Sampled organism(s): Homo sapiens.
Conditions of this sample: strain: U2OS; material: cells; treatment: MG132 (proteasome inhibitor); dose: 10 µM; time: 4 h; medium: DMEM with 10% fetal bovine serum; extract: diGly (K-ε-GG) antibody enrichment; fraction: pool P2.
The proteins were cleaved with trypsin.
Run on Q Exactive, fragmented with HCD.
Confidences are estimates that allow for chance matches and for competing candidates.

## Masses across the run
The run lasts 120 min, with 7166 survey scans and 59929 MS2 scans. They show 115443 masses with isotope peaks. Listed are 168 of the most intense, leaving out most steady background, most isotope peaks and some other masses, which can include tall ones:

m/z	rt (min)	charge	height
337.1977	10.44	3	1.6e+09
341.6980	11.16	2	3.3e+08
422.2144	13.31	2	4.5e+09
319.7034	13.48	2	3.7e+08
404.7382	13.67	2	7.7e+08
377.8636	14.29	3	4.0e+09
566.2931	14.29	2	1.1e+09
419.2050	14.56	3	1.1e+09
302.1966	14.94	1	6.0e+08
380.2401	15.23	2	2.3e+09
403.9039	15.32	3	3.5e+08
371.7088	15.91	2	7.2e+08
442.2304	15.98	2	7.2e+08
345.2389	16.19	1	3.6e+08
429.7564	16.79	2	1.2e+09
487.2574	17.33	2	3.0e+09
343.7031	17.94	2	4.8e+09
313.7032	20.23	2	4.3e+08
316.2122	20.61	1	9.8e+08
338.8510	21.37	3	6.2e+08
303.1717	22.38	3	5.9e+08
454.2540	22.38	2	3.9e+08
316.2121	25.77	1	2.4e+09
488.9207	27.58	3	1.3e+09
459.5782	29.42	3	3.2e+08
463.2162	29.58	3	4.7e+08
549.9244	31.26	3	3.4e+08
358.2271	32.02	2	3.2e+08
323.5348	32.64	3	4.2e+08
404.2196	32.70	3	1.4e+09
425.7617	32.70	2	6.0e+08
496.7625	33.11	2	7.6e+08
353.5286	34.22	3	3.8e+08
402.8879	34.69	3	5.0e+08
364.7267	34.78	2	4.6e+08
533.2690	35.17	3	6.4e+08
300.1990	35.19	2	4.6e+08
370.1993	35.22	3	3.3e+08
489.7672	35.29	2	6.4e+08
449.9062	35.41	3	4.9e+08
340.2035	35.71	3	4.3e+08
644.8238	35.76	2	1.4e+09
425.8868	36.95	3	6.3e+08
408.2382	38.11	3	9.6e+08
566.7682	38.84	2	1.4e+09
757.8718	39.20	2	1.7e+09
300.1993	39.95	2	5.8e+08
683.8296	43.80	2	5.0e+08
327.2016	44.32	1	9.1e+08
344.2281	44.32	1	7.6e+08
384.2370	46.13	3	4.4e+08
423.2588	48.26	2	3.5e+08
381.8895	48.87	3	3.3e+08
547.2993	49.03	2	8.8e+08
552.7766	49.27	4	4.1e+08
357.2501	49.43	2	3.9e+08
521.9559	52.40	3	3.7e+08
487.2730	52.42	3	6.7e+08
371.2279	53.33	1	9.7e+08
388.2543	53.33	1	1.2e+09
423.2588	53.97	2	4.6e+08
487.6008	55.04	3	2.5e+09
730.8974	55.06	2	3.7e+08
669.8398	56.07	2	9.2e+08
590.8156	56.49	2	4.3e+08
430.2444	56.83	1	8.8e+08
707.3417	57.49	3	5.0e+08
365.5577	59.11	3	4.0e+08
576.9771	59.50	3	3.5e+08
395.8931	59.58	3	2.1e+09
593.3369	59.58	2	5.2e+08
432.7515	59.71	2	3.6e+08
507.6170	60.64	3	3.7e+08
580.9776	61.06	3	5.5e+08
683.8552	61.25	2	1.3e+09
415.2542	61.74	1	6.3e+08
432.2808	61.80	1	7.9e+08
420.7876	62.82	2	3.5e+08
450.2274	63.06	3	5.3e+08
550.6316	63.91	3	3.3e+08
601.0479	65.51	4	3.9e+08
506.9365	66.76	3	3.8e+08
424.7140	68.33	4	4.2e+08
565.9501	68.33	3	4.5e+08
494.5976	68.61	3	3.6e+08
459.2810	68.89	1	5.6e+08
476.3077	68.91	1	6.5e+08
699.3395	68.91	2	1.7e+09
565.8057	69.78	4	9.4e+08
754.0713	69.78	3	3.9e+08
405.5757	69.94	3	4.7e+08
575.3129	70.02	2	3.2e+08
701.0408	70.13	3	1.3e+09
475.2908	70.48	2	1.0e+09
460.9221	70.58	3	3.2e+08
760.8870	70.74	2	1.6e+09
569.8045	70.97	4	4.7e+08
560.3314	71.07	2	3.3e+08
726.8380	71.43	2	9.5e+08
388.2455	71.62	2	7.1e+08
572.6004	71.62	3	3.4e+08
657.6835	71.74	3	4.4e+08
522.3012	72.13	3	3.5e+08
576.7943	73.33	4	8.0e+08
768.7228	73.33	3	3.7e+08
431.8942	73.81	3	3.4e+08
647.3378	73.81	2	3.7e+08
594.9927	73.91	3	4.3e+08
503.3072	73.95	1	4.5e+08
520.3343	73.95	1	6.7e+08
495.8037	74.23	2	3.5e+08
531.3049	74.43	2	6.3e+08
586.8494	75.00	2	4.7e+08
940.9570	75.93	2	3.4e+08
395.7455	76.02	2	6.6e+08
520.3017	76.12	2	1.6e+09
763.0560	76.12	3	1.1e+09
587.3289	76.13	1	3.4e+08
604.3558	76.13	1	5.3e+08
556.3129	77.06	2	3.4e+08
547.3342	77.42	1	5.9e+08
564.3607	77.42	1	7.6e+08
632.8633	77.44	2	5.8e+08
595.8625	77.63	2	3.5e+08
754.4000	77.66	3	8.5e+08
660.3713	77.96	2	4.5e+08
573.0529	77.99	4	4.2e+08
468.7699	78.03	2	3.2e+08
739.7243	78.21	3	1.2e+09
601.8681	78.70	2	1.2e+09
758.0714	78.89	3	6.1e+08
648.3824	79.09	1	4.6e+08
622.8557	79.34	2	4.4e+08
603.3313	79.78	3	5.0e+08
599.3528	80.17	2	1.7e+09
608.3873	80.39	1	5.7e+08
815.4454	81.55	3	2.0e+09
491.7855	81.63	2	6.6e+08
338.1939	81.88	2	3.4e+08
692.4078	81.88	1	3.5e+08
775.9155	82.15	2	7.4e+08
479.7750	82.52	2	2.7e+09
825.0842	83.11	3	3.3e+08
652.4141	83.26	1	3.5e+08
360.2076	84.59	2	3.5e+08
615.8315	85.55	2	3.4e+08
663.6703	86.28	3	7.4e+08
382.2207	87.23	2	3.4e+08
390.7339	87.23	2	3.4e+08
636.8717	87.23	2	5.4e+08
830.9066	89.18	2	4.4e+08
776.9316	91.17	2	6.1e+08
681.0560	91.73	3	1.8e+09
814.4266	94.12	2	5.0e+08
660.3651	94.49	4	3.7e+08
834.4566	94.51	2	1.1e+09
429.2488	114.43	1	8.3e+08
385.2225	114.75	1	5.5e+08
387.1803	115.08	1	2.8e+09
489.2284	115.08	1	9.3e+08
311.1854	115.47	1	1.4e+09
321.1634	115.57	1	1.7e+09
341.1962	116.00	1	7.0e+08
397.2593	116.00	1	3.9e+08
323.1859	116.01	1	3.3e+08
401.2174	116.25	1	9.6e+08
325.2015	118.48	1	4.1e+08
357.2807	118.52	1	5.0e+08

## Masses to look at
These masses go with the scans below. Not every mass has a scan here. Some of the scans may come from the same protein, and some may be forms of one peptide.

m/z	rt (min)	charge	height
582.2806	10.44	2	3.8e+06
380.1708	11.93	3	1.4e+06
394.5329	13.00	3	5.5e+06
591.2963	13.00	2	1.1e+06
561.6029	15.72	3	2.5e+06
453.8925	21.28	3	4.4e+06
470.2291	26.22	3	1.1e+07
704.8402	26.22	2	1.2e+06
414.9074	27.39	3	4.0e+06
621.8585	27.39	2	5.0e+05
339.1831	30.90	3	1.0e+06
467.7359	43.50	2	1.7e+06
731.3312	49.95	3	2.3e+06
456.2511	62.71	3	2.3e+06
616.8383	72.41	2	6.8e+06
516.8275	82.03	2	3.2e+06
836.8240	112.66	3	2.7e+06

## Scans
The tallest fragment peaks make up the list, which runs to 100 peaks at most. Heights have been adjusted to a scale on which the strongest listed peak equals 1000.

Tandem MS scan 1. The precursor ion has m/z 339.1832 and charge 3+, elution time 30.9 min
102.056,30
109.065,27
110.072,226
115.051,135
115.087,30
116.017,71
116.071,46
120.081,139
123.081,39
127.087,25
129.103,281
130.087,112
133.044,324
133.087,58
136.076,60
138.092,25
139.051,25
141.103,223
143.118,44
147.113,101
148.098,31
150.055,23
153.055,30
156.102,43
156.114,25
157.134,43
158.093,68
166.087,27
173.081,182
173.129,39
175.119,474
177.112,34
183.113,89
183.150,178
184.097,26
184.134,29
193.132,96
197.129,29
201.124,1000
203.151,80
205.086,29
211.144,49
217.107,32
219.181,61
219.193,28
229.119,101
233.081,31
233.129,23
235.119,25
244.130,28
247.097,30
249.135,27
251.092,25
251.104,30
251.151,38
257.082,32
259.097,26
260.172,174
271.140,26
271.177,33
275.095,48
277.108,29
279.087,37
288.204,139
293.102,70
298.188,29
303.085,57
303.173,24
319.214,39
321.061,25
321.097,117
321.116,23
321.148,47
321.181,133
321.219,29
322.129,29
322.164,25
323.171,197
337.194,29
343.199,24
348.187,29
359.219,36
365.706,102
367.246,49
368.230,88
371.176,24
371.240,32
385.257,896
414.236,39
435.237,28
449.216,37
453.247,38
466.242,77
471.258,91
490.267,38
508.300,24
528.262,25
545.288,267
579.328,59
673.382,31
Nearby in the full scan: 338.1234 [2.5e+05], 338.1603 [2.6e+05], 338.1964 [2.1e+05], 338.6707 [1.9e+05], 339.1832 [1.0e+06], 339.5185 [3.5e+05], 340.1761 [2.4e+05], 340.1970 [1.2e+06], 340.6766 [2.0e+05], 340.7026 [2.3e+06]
Assignments: nothing assigned
Candidates: not identified

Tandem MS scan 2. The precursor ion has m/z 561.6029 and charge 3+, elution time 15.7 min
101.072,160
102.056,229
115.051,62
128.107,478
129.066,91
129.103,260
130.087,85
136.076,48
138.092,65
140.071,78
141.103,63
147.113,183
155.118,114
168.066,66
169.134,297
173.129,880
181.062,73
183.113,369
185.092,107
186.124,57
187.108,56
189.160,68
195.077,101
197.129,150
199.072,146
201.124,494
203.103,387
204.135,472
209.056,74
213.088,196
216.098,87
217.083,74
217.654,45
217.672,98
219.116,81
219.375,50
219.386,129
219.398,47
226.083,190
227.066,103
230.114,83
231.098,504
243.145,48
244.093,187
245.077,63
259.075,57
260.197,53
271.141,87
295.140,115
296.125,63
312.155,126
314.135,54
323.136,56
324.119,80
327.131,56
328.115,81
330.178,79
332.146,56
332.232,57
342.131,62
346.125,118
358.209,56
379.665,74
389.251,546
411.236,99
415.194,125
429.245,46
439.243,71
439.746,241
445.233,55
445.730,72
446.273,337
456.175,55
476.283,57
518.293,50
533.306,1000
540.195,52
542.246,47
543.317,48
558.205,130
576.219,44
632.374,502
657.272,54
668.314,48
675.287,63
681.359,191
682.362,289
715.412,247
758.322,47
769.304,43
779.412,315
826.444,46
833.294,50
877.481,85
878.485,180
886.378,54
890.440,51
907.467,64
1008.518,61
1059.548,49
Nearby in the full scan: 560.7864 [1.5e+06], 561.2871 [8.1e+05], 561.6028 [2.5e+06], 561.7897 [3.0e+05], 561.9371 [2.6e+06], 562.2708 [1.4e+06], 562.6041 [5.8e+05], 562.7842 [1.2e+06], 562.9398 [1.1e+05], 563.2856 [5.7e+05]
Assignments:
- y1 +K, 147.11
- y2 +G, 204.14
- y3 +K(+114.04), 446.27
- y4 +S, 533.31
- y5 +V, 632.37
- y6 +M(+15.99), 779.41
- y7 +Q, 907.47
- y8 +T, 1008.52
- b2 +VT, 201.12
- b6, 675.29
- y1-H2O, 129.10
- y1-NH3, 130.09
- y2-H2O, 186.12
- y2-NH3, 187.11
- y3-NH3, 429.25
- y6-CH4SO, 715.41
- y7-NH3, 890.44
- y7-H2O 2+, 445.23
- y7-NH3 2+, 445.73
- y9-CH4SO, 1059.55
- y11-H2O 2+, 668.31
- b2-H2O, 183.11
- b3-H2O, 312.16
- b5-H2O, 542.25
- b6-H2O, 657.27
- b7-H2O, 758.32
- b8-H2O, 886.38
- a2, 173.13
- int TET-H2O, 314.14
- int TED-H2O, 328.12
- int TET, 332.15
- int TED, 346.13
- Imm-Q, 101.07
- Imm-E, 102.06
Candidates: {"VTETEDTQM(+15.99)VSK(+114.04)GK": "99%"}
Protein: Microtubule-associated tumor suppressor 1 (MTUS1, Q9ULD2)

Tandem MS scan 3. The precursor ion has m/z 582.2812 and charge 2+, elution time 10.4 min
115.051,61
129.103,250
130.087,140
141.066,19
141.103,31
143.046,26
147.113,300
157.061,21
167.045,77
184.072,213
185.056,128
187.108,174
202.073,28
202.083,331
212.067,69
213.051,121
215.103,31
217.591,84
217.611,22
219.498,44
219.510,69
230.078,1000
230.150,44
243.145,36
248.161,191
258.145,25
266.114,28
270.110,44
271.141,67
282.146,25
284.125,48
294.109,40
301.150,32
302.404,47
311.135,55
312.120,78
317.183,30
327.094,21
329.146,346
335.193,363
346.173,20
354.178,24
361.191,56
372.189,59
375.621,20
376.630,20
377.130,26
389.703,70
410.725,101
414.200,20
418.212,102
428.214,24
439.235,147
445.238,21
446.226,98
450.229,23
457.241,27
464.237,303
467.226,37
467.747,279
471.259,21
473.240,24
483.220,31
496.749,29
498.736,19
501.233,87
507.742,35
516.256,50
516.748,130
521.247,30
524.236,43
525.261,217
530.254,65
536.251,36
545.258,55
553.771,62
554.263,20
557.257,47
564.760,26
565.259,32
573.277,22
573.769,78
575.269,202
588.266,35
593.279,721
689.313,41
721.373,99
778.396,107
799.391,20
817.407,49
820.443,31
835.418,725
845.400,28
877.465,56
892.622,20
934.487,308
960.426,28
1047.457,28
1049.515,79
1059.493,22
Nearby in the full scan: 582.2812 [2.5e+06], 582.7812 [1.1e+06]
Assignments:
- y1 +K, 147.11
- y2 +T, 248.16
- y3 +S, 335.19
- y4 +E, 464.24
- y5 +E, 593.28
- y6 +K(+114.04), 835.42
- y6 2+, 418.21
- y7 +V, 934.49
- y7 2+, 467.75
- y8 +D, 1049.52
- y8 2+, 525.26
- b2 +ND, 230.08
- b3 +V, 329.15
- y1-H2O, 129.10
- y1-NH3, 130.09
- y2-H2O, 230.15
- y3-H2O, 317.18
- y4-H2O, 446.23
- y5-H2O, 575.27
- y6-H2O, 817.41
- y8-H2O 2+, 516.26
- y8-NH3 2+, 516.75
- b2-H2O, 212.07
- b2-NH3, 213.05
- b3-H2O, 311.14
- b3-NH3, 312.12
- b4-NH3, 554.26
- a2, 202.08
- a3, 301.15
- prec-H2O 2+, 573.28
- prec-NH3 2+, 573.77
- int DV-CO, 187.11
- int DV, 215.10
- int K(+114.04)E-H2O, 354.18
- int K(+114.04)E, 372.19
- int DVK(+114.04), 457.24
- int VK(+114.04)E, 471.26
- int K(+114.04)EE-H2O, 483.22
- int K(+114.04)EE, 501.23
- int K(+114.04)EES, 588.27
Candidates: {"NDVK(+114.04)EESTK": "99%"}
Protein: Transmembrane protein 168 (TMEM168, Q9H0V1)

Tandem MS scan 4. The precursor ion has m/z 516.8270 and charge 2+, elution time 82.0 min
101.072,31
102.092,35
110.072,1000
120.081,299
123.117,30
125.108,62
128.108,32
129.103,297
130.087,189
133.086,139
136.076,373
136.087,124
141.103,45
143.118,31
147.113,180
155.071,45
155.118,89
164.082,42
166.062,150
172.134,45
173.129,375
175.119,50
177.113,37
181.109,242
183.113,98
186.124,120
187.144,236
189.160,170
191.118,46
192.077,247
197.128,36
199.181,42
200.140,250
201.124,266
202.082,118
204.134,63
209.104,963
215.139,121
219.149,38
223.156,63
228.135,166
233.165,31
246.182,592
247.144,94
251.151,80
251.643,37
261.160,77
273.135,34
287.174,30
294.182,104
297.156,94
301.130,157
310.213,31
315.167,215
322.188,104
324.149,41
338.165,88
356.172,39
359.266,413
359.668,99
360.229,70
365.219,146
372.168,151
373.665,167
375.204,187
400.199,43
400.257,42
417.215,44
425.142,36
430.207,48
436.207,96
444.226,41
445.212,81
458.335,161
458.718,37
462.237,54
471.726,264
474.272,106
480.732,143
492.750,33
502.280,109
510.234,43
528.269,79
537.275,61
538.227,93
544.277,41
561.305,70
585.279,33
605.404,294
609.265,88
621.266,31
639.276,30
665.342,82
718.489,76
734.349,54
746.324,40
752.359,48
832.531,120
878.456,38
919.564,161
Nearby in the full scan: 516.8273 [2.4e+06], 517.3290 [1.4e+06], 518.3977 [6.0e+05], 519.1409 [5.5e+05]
Assignments: nothing assigned
Candidates: no peptide assigned

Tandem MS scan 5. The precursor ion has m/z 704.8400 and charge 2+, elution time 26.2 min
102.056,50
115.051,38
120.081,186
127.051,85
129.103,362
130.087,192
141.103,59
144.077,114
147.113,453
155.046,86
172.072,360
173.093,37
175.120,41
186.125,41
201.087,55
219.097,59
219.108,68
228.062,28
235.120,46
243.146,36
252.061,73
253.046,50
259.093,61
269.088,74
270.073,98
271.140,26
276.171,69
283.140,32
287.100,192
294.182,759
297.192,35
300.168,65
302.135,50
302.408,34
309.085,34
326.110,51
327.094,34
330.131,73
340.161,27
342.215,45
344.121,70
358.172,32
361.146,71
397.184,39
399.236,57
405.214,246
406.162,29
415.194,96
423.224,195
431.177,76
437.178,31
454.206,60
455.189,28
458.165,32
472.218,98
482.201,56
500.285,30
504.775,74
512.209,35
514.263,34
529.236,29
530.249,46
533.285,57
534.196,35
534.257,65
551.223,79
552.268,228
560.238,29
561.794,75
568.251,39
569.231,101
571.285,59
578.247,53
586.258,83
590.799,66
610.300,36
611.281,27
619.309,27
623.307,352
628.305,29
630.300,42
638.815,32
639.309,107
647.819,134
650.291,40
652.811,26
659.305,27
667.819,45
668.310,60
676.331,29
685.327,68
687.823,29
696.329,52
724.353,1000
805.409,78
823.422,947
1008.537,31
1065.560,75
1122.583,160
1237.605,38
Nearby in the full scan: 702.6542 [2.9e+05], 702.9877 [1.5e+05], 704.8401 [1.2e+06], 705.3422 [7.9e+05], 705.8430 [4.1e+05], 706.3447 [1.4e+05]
Assignments:
- y1 +K, 147.11
- y2 +F, 294.18
- y3 +E, 423.22
- y4 +E, 552.27
- y5 +A, 623.31
- y6 +T, 724.35
- y7 +V, 823.42
- y8 +K(+114.04), 1065.56
- y8 2+, 533.29
- y9 +G, 1122.58
- y9 2+, 561.79
- y10 +D, 1237.61
- y10 2+, 619.31
- y11 2+ +G, 647.82
- b2 +NG, 172.07
- b3 +D, 287.10
- b4 +G, 344.12
- b5 +K(+114.04), 586.26
- b6 +V, 685.33
- y1-H2O, 129.10
- y1-NH3, 130.09
- y2-H2O, 276.17
- y3-H2O, 405.21
- y4-H2O, 534.26
- y7-H2O, 805.41
- y10-H2O 2+, 610.30
- y11-H2O 2+, 638.82
- y11-NH3 2+, 639.31
- b2-NH3, 155.05
- b3-H2O, 269.09
- b3-NH3, 270.07
- b4-H2O, 326.11
- b4-NH3, 327.09
- b5-H2O, 568.25
- b5-NH3, 569.23
- a2, 144.08
- prec-NH3 2+, 696.33
- int TA, 173.09
- int AE, 201.09
- int EE, 259.09
- int GK(+114.04), 300.17
- int TAE, 302.14
- int AEE, 330.13
- int K(+114.04)V, 342.22
- int GK(+114.04)V, 399.24
- int EEF, 406.16
- int DGK(+114.04), 415.19
- int TAEE, 431.18
- int GDGK(+114.04), 472.22
- int GK(+114.04)VT, 500.29
- int DGK(+114.04)V, 514.26
- Imm-E, 102.06
- Imm-F, 120.08
Candidates: {"NGDGK(+114.04)VTAEEFK": "99%"}
Protein: Peptidyl-prolyl cis-trans isomerase FKBP9 (FKBP9, O95302) (or a close relative)

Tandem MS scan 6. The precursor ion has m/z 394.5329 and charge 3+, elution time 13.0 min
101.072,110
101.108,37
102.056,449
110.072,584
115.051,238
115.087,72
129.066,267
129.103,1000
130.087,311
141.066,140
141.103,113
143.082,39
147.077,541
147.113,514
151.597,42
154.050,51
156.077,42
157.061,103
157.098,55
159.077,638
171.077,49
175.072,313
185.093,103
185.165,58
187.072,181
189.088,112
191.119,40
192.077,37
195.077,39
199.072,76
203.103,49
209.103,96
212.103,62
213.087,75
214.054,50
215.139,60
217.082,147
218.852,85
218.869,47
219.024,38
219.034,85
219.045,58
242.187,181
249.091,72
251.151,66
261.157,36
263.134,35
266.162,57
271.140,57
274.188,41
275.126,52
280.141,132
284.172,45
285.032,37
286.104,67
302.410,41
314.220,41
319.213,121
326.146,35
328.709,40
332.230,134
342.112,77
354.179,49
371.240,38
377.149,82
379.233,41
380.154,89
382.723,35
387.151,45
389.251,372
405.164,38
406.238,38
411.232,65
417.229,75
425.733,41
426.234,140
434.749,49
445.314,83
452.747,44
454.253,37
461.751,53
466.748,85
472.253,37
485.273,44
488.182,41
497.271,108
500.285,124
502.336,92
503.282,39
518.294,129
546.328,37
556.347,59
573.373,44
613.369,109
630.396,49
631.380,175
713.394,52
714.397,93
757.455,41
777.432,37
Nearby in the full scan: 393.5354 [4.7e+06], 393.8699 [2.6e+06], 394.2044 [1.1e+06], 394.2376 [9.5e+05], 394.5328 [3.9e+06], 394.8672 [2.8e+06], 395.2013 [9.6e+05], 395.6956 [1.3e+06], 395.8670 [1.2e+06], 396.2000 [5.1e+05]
Assignments:
- y1 +K, 147.11
- y2 +K(+114.04), 389.25
- y3 +L, 502.34
- y4 +Q, 630.40
- y5 +M(+15.99), 777.43
- b2 +SS, 175.07
- b4 +ET, 405.16
- y1-H2O, 129.10
- y1-NH3, 130.09
- y2-H2O, 371.24
- y4-NH3, 613.37
- b2-H2O, 157.06
- b3-H2O, 286.10
- b4-H2O, 387.15
- a2, 147.08
- int TM(+15.99)Q, 377.15
- Imm-Q, 101.07
- Imm-K, 101.11
- Imm-E, 102.06
Candidates: {"SSETM(+15.99)QLK(+114.04)K": "99%"}
Protein: Y+L amino acid transporter 2 (SLC7A6, Q92536)

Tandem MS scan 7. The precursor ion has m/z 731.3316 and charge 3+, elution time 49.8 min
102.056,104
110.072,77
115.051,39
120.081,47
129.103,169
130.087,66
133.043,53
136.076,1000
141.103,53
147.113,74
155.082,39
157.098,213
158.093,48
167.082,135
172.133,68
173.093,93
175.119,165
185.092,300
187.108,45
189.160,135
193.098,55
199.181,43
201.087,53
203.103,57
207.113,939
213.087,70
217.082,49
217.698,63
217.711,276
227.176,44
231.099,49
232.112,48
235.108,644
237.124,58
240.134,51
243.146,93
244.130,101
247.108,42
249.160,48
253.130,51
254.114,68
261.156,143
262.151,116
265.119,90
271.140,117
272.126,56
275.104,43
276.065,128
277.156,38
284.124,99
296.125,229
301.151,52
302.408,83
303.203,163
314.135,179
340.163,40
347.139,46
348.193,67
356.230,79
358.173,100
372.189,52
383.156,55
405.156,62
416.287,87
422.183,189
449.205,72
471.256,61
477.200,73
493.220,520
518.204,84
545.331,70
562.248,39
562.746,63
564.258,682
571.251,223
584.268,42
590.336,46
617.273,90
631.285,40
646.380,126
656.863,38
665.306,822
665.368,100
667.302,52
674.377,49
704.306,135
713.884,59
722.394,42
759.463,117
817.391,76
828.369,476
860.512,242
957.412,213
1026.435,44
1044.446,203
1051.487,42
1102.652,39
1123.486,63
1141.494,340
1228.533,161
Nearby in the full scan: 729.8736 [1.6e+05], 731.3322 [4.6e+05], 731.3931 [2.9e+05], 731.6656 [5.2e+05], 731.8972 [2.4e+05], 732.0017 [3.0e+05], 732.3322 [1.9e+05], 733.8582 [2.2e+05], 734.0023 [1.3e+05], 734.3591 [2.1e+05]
Assignments:
- y1 +R, 175.12
- y2 +S, 262.15
- y3 +C(+57.02), 422.18
- y4 +A, 493.22
- y5 +A, 564.26
- y6 +T, 665.31
- y7 +Y, 828.37
- y8 +E, 957.41
- y9 +S, 1044.45
- y10 +P, 1141.49
- y10 2+, 571.25
- y11 +S, 1228.53
- b2 +AY, 235.11
- b3 +I, 348.19
- b4 +K(+114.04), 590.34
- b8, 1051.49
- y1-NH3, 158.09
- y3-NH3, 405.16
- y9-H2O, 1026.44
- y10-H2O, 1123.49
- y10-H2O 2+, 562.25
- a2, 207.11
- int TA-H2O, 155.08
- int SP-CO, 157.10
- int SP-H2O, 167.08
- int TA, 173.09
- int SP, 185.09
- int VS, 187.11
- int SE, 217.08
- int YT-CO, 237.12
- int TAA, 244.13
- int YT-H2O, 247.11
- int YI-CO, 249.16
- int SPS-H2O, 254.11
- int YT, 265.12
- int SPS, 272.13
- int DC(+57.02), 276.07
- int YI, 277.16
- int PSE-H2O, 296.13
- int PSE, 314.14
- int C(+57.02)VS, 347.14
- int IK(+114.04), 356.23
- int K(+114.04)D, 358.17
- int IK(+114.04)D, 471.26
- int PSEY, 477.20
- int K(+114.04)DC(+57.02), 518.20
- int K(+114.04)DC(+57.02)V, 617.27
- int IK(+114.04)DC(+57.02), 631.29
- Imm-E, 102.06
- Imm-C(cam), 133.04
- Imm-Y, 136.08
Candidates: {"AYIK(+114.04)DC(+57.02)VSPSEYTAAC(+57.02)SR": "99%"}
Protein: Vacuolar protein sorting-associated protein 28 homolog (VPS28, Q9UK41)

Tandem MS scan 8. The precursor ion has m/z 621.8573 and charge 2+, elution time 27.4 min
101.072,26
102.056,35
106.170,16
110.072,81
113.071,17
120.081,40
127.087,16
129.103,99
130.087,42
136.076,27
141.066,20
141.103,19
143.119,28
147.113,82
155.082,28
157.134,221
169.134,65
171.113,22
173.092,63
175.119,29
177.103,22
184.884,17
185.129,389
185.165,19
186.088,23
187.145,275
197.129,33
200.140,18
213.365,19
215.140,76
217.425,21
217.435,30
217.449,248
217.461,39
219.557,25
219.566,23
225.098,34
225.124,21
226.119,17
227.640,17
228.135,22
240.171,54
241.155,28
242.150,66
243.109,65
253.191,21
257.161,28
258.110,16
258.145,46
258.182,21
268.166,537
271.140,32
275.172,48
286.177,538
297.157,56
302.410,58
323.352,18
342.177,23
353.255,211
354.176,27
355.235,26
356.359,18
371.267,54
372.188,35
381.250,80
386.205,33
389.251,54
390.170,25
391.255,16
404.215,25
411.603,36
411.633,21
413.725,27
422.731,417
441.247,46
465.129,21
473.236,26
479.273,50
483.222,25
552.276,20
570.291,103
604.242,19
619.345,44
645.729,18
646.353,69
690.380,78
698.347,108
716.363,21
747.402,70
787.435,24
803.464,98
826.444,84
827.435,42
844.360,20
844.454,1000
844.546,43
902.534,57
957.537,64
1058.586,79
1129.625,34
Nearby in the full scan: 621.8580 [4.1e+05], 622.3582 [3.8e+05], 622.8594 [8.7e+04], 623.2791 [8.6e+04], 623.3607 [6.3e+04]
Assignments:
- y1 +K, 147.11
- y2 +Q, 275.17
- y3 +E, 404.22
- y4 +K(+114.04), 646.35
- y5 +T, 747.40
- y6 +P, 844.45
- y6 2+, 422.73
- y7 +L, 957.54
- y7 2+, 479.27
- y8 +T, 1058.59
- y9 +A, 1129.63
- b2 +LA, 185.13
- b3 +T, 286.18
- y1-H2O, 129.10
- y1-NH3, 130.09
- y2-H2O, 257.16
- y2-NH3, 258.15
- y3-H2O, 386.21
- y6-H2O, 826.44
- y6-NH3, 827.44
- y6-H2O 2+, 413.73
- b3-H2O, 268.17
- b4-H2O, 381.25
- a2, 157.13
- a3, 258.18
- int AT-H2O, 155.08
- int AT, 173.09
- int TL-CO, 187.15
- int TL-H2O, 197.13
- int TL, 215.14
- int EQ, 258.11
- int K(+114.04)E-H2O, 354.18
- int K(+114.04)E, 372.19
- int PTK(+114.04), 441.25
- int TK(+114.04)E, 473.24
- int PTK(+114.04)E, 570.29
- int PTK(+114.04)EQ, 698.35
- Imm-Q, 101.07
- Imm-E, 102.06
Candidates: {"LATLPTK(+114.04)EQK": "99%"}
Protein: Phosphatidylinositol 4-kinase beta (PI4KB, Q9UBF8)

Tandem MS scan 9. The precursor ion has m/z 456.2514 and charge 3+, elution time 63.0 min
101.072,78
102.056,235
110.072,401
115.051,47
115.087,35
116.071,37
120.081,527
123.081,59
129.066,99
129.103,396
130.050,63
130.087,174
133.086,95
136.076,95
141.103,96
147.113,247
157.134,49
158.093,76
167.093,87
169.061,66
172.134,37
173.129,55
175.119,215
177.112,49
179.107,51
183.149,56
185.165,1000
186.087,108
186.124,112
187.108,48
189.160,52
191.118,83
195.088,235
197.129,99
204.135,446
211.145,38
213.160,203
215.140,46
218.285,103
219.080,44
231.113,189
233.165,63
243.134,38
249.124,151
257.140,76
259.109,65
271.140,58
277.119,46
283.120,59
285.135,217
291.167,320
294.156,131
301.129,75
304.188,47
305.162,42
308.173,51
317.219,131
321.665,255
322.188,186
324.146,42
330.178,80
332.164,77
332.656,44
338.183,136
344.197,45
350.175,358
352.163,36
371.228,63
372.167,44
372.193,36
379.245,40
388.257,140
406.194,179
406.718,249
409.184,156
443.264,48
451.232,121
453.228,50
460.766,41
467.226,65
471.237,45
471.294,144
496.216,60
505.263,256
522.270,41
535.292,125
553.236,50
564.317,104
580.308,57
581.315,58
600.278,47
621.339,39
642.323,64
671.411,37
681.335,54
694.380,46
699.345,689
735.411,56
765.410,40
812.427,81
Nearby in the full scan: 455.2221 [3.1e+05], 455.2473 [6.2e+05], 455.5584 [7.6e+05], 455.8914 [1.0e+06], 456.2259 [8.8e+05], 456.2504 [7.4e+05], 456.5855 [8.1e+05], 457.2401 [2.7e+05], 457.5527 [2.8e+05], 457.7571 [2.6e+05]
Assignments:
- y1 +K, 147.11
- y2 +G, 204.14
- y3 +I, 317.22
- y4 +A, 388.26
- y5 +M(+15.99), 535.29
- y7 +SL, 735.41
- b2 +EF, 277.12
- y1-H2O, 129.10
- y1-NH3, 130.09
- y2-H2O, 186.12
- y2-NH3, 187.11
- y4-NH3, 371.23
- y5-CH4SO, 471.29
- y7-CH4SO, 671.41
- b2-H2O, 259.11
- b3-H2O, 372.19
- a1, 102.06
- a2, 249.12
- int LM(+15.99)A, 332.16
- int IK(+114.04)S, 443.26
- Imm-F, 120.08
Candidates: {"EFIK(+114.04)SLM(+15.99)AIGK": "99%"}
Protein: Phosphatidylinositol 4-kinase beta (PI4KB, Q9UBF8)

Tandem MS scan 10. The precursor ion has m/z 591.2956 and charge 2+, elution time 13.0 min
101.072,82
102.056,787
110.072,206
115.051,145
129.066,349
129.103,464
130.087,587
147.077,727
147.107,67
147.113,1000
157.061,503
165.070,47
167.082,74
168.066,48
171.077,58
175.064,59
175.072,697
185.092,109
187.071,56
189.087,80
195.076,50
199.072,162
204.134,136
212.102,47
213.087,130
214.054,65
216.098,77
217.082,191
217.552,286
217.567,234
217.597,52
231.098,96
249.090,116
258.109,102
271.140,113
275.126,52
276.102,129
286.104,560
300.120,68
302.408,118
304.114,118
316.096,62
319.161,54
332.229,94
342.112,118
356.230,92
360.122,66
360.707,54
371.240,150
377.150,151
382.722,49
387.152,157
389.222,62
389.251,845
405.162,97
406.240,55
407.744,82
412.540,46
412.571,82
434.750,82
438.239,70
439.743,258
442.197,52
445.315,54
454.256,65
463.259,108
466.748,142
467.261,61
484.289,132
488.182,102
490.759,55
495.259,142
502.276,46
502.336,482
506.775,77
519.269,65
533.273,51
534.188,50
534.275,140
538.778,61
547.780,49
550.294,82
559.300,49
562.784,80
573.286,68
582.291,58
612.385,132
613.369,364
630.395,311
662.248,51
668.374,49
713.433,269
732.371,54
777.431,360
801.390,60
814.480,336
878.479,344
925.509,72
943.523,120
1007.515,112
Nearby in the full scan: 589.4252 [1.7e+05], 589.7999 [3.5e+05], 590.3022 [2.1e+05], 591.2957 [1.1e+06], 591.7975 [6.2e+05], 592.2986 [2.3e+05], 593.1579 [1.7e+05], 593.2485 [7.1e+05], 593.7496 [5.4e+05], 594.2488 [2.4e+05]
Same neutral mass as scan 6, in a different charge state and at about the same time. Shared peaks include that scan's b2, b4, y1, y2, y3, y4 and y5.
Assignments:
- y1 +K, 147.11
- y2 +K(+114.04), 389.25
- y3 +L, 502.34
- y4 +Q, 630.40
- y5 +M(+15.99), 777.43
- y5 2+, 389.22
- y6 +T, 878.48
- y6 2+, 439.74
- y7 +E, 1007.52
- y8 2+ +S, 547.78
- b2 +SS, 175.07
- b3 +E, 304.11
- b4 +T, 405.16
- y1-H2O, 129.10
- y1-NH3, 130.09
- y2-H2O, 371.24
- y4-H2O, 612.39
- y4-NH3, 613.37
- y5-CH4SO, 713.43
- y6-CH4SO, 814.48
- y6-CH4SO 2+, 407.74
- y7-CH4SO, 943.52
- y7-H2O 2+, 495.26
- y8-H2O 2+, 538.78
- b2-H2O, 157.06
- b3-H2O, 286.10
- b4-H2O, 387.15
- b5-H2O, 534.19
- b6-H2O, 662.25
- a2, 147.08
- prec-CH4SO 2+, 559.30
- prec-H2O 2+, 582.29
- int SE-CO, 189.09
- int SE-H2O, 199.07
- int ET-H2O, 213.09
- int SE, 217.08
- int ET, 231.10
- int TM(+15.99), 249.09
- int M(+15.99)Q, 276.10
- int LK(+114.04), 356.23
- int TM(+15.99)Q, 377.15
- int QLK(+114.04), 484.29
- Imm-Q, 101.07
- Imm-E, 102.06
Candidates: {"SSETM(+15.99)QLK(+114.04)K": "99%"}
Protein: Y+L amino acid transporter 2 (SLC7A6, Q92536)

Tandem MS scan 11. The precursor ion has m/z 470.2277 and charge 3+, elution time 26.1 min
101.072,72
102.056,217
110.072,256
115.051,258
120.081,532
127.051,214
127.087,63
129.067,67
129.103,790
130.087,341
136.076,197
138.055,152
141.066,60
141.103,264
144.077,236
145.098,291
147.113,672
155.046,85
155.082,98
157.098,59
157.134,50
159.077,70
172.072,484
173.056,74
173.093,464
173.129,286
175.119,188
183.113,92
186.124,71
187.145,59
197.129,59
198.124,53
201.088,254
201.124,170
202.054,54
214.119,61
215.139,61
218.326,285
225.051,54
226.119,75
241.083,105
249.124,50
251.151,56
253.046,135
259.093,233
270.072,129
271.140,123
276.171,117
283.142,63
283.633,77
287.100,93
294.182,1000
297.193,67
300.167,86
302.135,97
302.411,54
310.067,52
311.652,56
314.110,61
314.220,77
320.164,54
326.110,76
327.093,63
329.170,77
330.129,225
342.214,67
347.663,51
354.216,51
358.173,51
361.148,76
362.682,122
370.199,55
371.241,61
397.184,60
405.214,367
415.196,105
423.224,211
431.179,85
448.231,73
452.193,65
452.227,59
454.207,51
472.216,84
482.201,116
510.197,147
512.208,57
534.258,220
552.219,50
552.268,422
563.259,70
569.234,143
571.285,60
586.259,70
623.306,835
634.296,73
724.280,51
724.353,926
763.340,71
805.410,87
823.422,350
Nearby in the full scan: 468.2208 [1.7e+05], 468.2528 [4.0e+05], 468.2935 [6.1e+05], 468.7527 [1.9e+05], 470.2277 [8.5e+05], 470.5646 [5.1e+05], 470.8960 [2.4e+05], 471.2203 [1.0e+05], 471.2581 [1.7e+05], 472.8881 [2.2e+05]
Same neutral mass as scan 5, at another charge and at about the same time. Recurring here: scan 5's b5, y1, y2, y3, y4, y5, y6 and y7.
Assignments:
- y1 +K, 147.11
- y2 +F, 294.18
- y3 +E, 423.22
- y4 +E, 552.27
- y5 +A, 623.31
- y6 +T, 724.35
- y6 2+, 362.68
- y7 +V, 823.42
- b2 +NG, 172.07
- b3 +D, 287.10
- b5 +GK(+114.04), 586.26
- y1-H2O, 129.10
- y1-NH3, 130.09
- y2-H2O, 276.17
- y3-H2O, 405.21
- y4-H2O, 534.26
- y7-H2O, 805.41
- b2-NH3, 155.05
- b3-NH3, 270.07
- b4-H2O, 326.11
- b4-NH3, 327.09
- b5-NH3, 569.23
- a2, 144.08
- int TA-CO, 145.10
- int TA-H2O, 155.08
- int GD, 173.06
- int TA, 173.09
- int VT-CO, 173.13
- int VT-H2O, 183.11
- int AE, 201.09
- int VT, 201.12
- int EE-H2O, 241.08
- int EE, 259.09
- int GK(+114.04), 300.17
- int TAE, 302.14
- int K(+114.04)V-CO, 314.22
- int AEE, 330.13
- int K(+114.04)V, 342.21
- int DGK(+114.04), 415.20
- int TAEE, 431.18
- int GDGK(+114.04), 472.22
- Imm-E, 102.06
- Imm-F, 120.08
Candidates: {"NGDGK(+114.04)VTAEEFK": "99%"}
Protein: Peptidyl-prolyl cis-trans isomerase FKBP9 (FKBP9, O95302) (or a close relative)

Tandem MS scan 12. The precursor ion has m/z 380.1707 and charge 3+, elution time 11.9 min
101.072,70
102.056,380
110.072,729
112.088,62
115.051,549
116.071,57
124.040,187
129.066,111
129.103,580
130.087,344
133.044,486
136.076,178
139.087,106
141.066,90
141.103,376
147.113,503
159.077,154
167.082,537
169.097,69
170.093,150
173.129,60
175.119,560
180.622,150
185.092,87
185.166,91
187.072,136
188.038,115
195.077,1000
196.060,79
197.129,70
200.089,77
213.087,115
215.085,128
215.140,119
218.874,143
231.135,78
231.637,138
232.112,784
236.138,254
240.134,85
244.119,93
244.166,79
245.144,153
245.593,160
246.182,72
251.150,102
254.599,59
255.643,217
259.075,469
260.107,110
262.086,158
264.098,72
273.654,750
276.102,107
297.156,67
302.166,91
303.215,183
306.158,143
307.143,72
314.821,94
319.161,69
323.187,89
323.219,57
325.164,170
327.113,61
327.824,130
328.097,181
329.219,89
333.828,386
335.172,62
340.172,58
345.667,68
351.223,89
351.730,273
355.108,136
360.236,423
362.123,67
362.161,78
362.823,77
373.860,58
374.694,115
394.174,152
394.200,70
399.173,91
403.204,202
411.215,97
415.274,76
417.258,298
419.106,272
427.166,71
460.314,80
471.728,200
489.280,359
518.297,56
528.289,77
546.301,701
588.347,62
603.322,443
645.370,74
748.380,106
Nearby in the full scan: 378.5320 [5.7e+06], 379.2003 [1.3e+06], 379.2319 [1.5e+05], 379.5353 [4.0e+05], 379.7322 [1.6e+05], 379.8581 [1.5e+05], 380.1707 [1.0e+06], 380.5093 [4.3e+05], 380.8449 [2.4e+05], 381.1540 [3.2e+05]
Assignments:
- y1 +R, 175.12
- y2 +K(+114.04), 417.26
- y3 +E, 546.30
- y3 2+, 273.65
- y4 +G, 603.32
- y4 2+, 302.17
- y3-H2O, 528.29
- b2-CH4SO, 213.09
- b2-H2O, 259.08
- b3-H2O, 419.11
- a1, 102.06
- Imm-R-NH3, 112.09
- Imm-C(cam), 133.04
Candidates: {"EM(+15.99)C(+57.02)VGEK(+114.04)R": "35%", "something else": "65%"}
Protein: Peptidyl-prolyl cis-trans isomerase FKBP9 (FKBP9, O95302) (or a close relative), if the peptide is right

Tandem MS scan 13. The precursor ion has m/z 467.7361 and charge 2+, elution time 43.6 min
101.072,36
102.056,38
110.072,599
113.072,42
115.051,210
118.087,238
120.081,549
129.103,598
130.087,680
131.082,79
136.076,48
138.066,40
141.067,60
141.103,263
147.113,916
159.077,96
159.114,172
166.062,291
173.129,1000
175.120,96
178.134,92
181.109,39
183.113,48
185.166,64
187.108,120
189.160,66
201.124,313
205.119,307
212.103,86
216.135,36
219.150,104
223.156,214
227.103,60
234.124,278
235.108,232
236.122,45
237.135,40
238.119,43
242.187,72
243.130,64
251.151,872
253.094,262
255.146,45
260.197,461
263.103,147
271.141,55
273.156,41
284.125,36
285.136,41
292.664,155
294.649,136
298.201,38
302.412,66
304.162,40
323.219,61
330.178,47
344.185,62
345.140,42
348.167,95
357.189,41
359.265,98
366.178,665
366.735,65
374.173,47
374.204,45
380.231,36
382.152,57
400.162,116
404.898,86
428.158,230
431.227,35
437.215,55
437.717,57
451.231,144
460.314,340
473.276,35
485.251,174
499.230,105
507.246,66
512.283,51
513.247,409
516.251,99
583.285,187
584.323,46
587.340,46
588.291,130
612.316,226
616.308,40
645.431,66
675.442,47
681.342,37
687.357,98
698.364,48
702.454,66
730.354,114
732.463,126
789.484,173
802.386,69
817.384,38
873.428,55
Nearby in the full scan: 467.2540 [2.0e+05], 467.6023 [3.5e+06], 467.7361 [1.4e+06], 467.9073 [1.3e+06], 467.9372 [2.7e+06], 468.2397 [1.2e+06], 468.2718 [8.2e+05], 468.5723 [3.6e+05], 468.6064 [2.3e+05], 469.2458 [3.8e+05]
Assignments:
- y1 +V, 118.09
- y2 +S, 205.12
- b3 +K(+114.04)GG, 357.19
- b5 +PE, 583.29
- b6 +F, 730.35
- b7 +S, 817.38
- y2-H2O, 187.11
- b4-NH3, 437.22
- Imm-E, 102.06
- Imm-F, 120.08
Candidates: {"K(+114.04)GGPEFSV": "90%"}
Protein: Palmitoyltransferase ZDHHC7 (ZDHHC7, Q9NXF8)

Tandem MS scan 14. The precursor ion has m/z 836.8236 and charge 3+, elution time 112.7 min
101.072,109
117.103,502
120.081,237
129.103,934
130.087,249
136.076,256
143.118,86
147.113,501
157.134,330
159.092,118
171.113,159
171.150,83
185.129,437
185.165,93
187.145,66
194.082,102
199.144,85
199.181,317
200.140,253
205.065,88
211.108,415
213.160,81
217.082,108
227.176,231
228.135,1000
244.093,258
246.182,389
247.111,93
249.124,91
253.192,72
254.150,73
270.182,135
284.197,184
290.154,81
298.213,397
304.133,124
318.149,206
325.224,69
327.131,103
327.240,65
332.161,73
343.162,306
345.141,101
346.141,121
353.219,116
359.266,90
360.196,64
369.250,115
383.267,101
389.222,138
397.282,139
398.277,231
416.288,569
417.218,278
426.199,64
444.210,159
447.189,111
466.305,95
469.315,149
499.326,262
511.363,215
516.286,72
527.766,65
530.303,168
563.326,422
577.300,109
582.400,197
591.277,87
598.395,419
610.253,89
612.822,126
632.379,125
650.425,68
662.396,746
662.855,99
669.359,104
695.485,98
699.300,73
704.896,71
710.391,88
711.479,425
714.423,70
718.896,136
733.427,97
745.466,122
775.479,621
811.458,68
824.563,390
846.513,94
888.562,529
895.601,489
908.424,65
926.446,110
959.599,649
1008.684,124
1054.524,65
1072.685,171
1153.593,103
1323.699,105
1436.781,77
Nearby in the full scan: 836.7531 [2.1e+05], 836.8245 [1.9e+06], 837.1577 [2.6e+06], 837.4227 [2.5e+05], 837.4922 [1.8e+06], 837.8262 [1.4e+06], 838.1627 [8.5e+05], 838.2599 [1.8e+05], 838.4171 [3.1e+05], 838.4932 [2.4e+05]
Assignments:
- y1 +K, 147.11
- y2 +V, 246.18
- y3 +L, 359.27
- y4 +G, 416.29
- y5 +M(+15.99), 563.33
- y6 +V, 662.40
- y7 +I, 775.48
- y8 +I, 888.56
- y9 +A, 959.60
- y10 +I, 1072.69
- b2 +VQ, 228.14
- b3 +D, 343.16
- b4 +T, 444.21
- b5 +F, 591.28
- b9, 1054.52
- b9 2+, 527.77
- b10 +V, 1153.59
- b10 2+, 577.30
- b12 +VA, 1323.70
- b13 +L, 1436.78
- b13 2+, 718.90
- y1-H2O, 129.10
- y1-NH3, 130.09
- y4-H2O, 398.28
- y5-CH4SO, 499.33
- y6-CH4SO, 598.40
- y7-CH4SO, 711.48
- y8-CH4SO, 824.56
- y9-CH4SO, 895.60
- y10-CH4SO, 1008.68
- b2-NH3, 211.11
- b4-H2O, 426.20
- b8-H2O, 908.42
- a2, 200.14
- int VA-CO, 143.12
- int AL-CO, 157.13
- int VA, 171.11
- int VV-CO, 171.15
- int AL, 185.13
- int IV-CO, 185.17
- int VV, 199.14
- int LI-CO, 199.18
- int M(+15.99)G, 205.07
- int IV, 213.16
- int DT, 217.08
- int LI, 227.18
- int QD, 244.09
- int VM(+15.99), 247.11
- int TF, 249.12
- int VVA, 270.18
- int VAL, 284.20
- int ALI, 298.21
- int VM(+15.99)G, 304.13
- int M(+15.99)GL, 318.15
- int QDT-H2O, 327.13
- int KVV, 327.24
- int QDT, 345.14
- int IVM(+15.99), 360.20
- int ALIA, 369.25
- int VVAL, 383.27
- int VALI, 397.28
- int IVM(+15.99)G, 417.22
- Imm-Q, 101.07
- Imm-F, 120.08
- Imm-Y, 136.08
Candidates: {"VQDTFTYAKVVALIAIIVM(+15.99)GLVK": "99%"}
Protein: Y+L amino acid transporter 2 (SLC7A6, Q92536)

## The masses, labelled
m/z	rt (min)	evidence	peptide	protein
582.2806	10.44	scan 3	NDVK(+114.04)EESTK	TMEM168
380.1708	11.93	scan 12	EM(+15.99)C(+57.02)VGEK(+114.04)R (only a guess)	FKBP9 (or a close relative), if the peptide is right
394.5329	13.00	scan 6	SSETM(+15.99)QLK(+114.04)K	SLC7A6
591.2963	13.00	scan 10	SSETM(+15.99)QLK(+114.04)K	SLC7A6
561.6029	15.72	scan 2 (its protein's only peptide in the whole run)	VTETEDTQM(+15.99)VSK(+114.04)GK	MTUS1 (rests on one peptide)
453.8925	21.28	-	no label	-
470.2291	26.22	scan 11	NGDGK(+114.04)VTAEEFK	FKBP9 (or a close relative)
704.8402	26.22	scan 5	NGDGK(+114.04)VTAEEFK	FKBP9 (or a close relative)
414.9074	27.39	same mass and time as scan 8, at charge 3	LATLPTK(+114.04)EQK	PI4KB
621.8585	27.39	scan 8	LATLPTK(+114.04)EQK	PI4KB
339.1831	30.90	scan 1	no label	-
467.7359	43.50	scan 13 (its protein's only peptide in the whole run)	K(+114.04)GGPEFSV	ZDHHC7 (rests on one peptide)
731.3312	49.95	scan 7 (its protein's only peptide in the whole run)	AYIK(+114.04)DC(+57.02)VSPSEYTAAC(+57.02)SR	VPS28 (rests on one peptide)
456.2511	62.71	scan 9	EFIK(+114.04)SLM(+15.99)AIGK	PI4KB
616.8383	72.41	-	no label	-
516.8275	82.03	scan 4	no label	-
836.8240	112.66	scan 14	VQDTFTYAKVVALIAIIVM(+15.99)GLVK	SLC7A6

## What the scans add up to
- Scans 6, 10 and 14: 2 peptides of Y+L amino acid transporter 2 (SLC7A6, Q92536). These scans cover residues 35-43 and 191-213 of its 515 residues.
- Scans 8 and 9: 2 peptides of Phosphatidylinositol 4-kinase beta (PI4KB, Q9UBF8). These scans cover residues 327-337 and 339-348 of its 816 residues.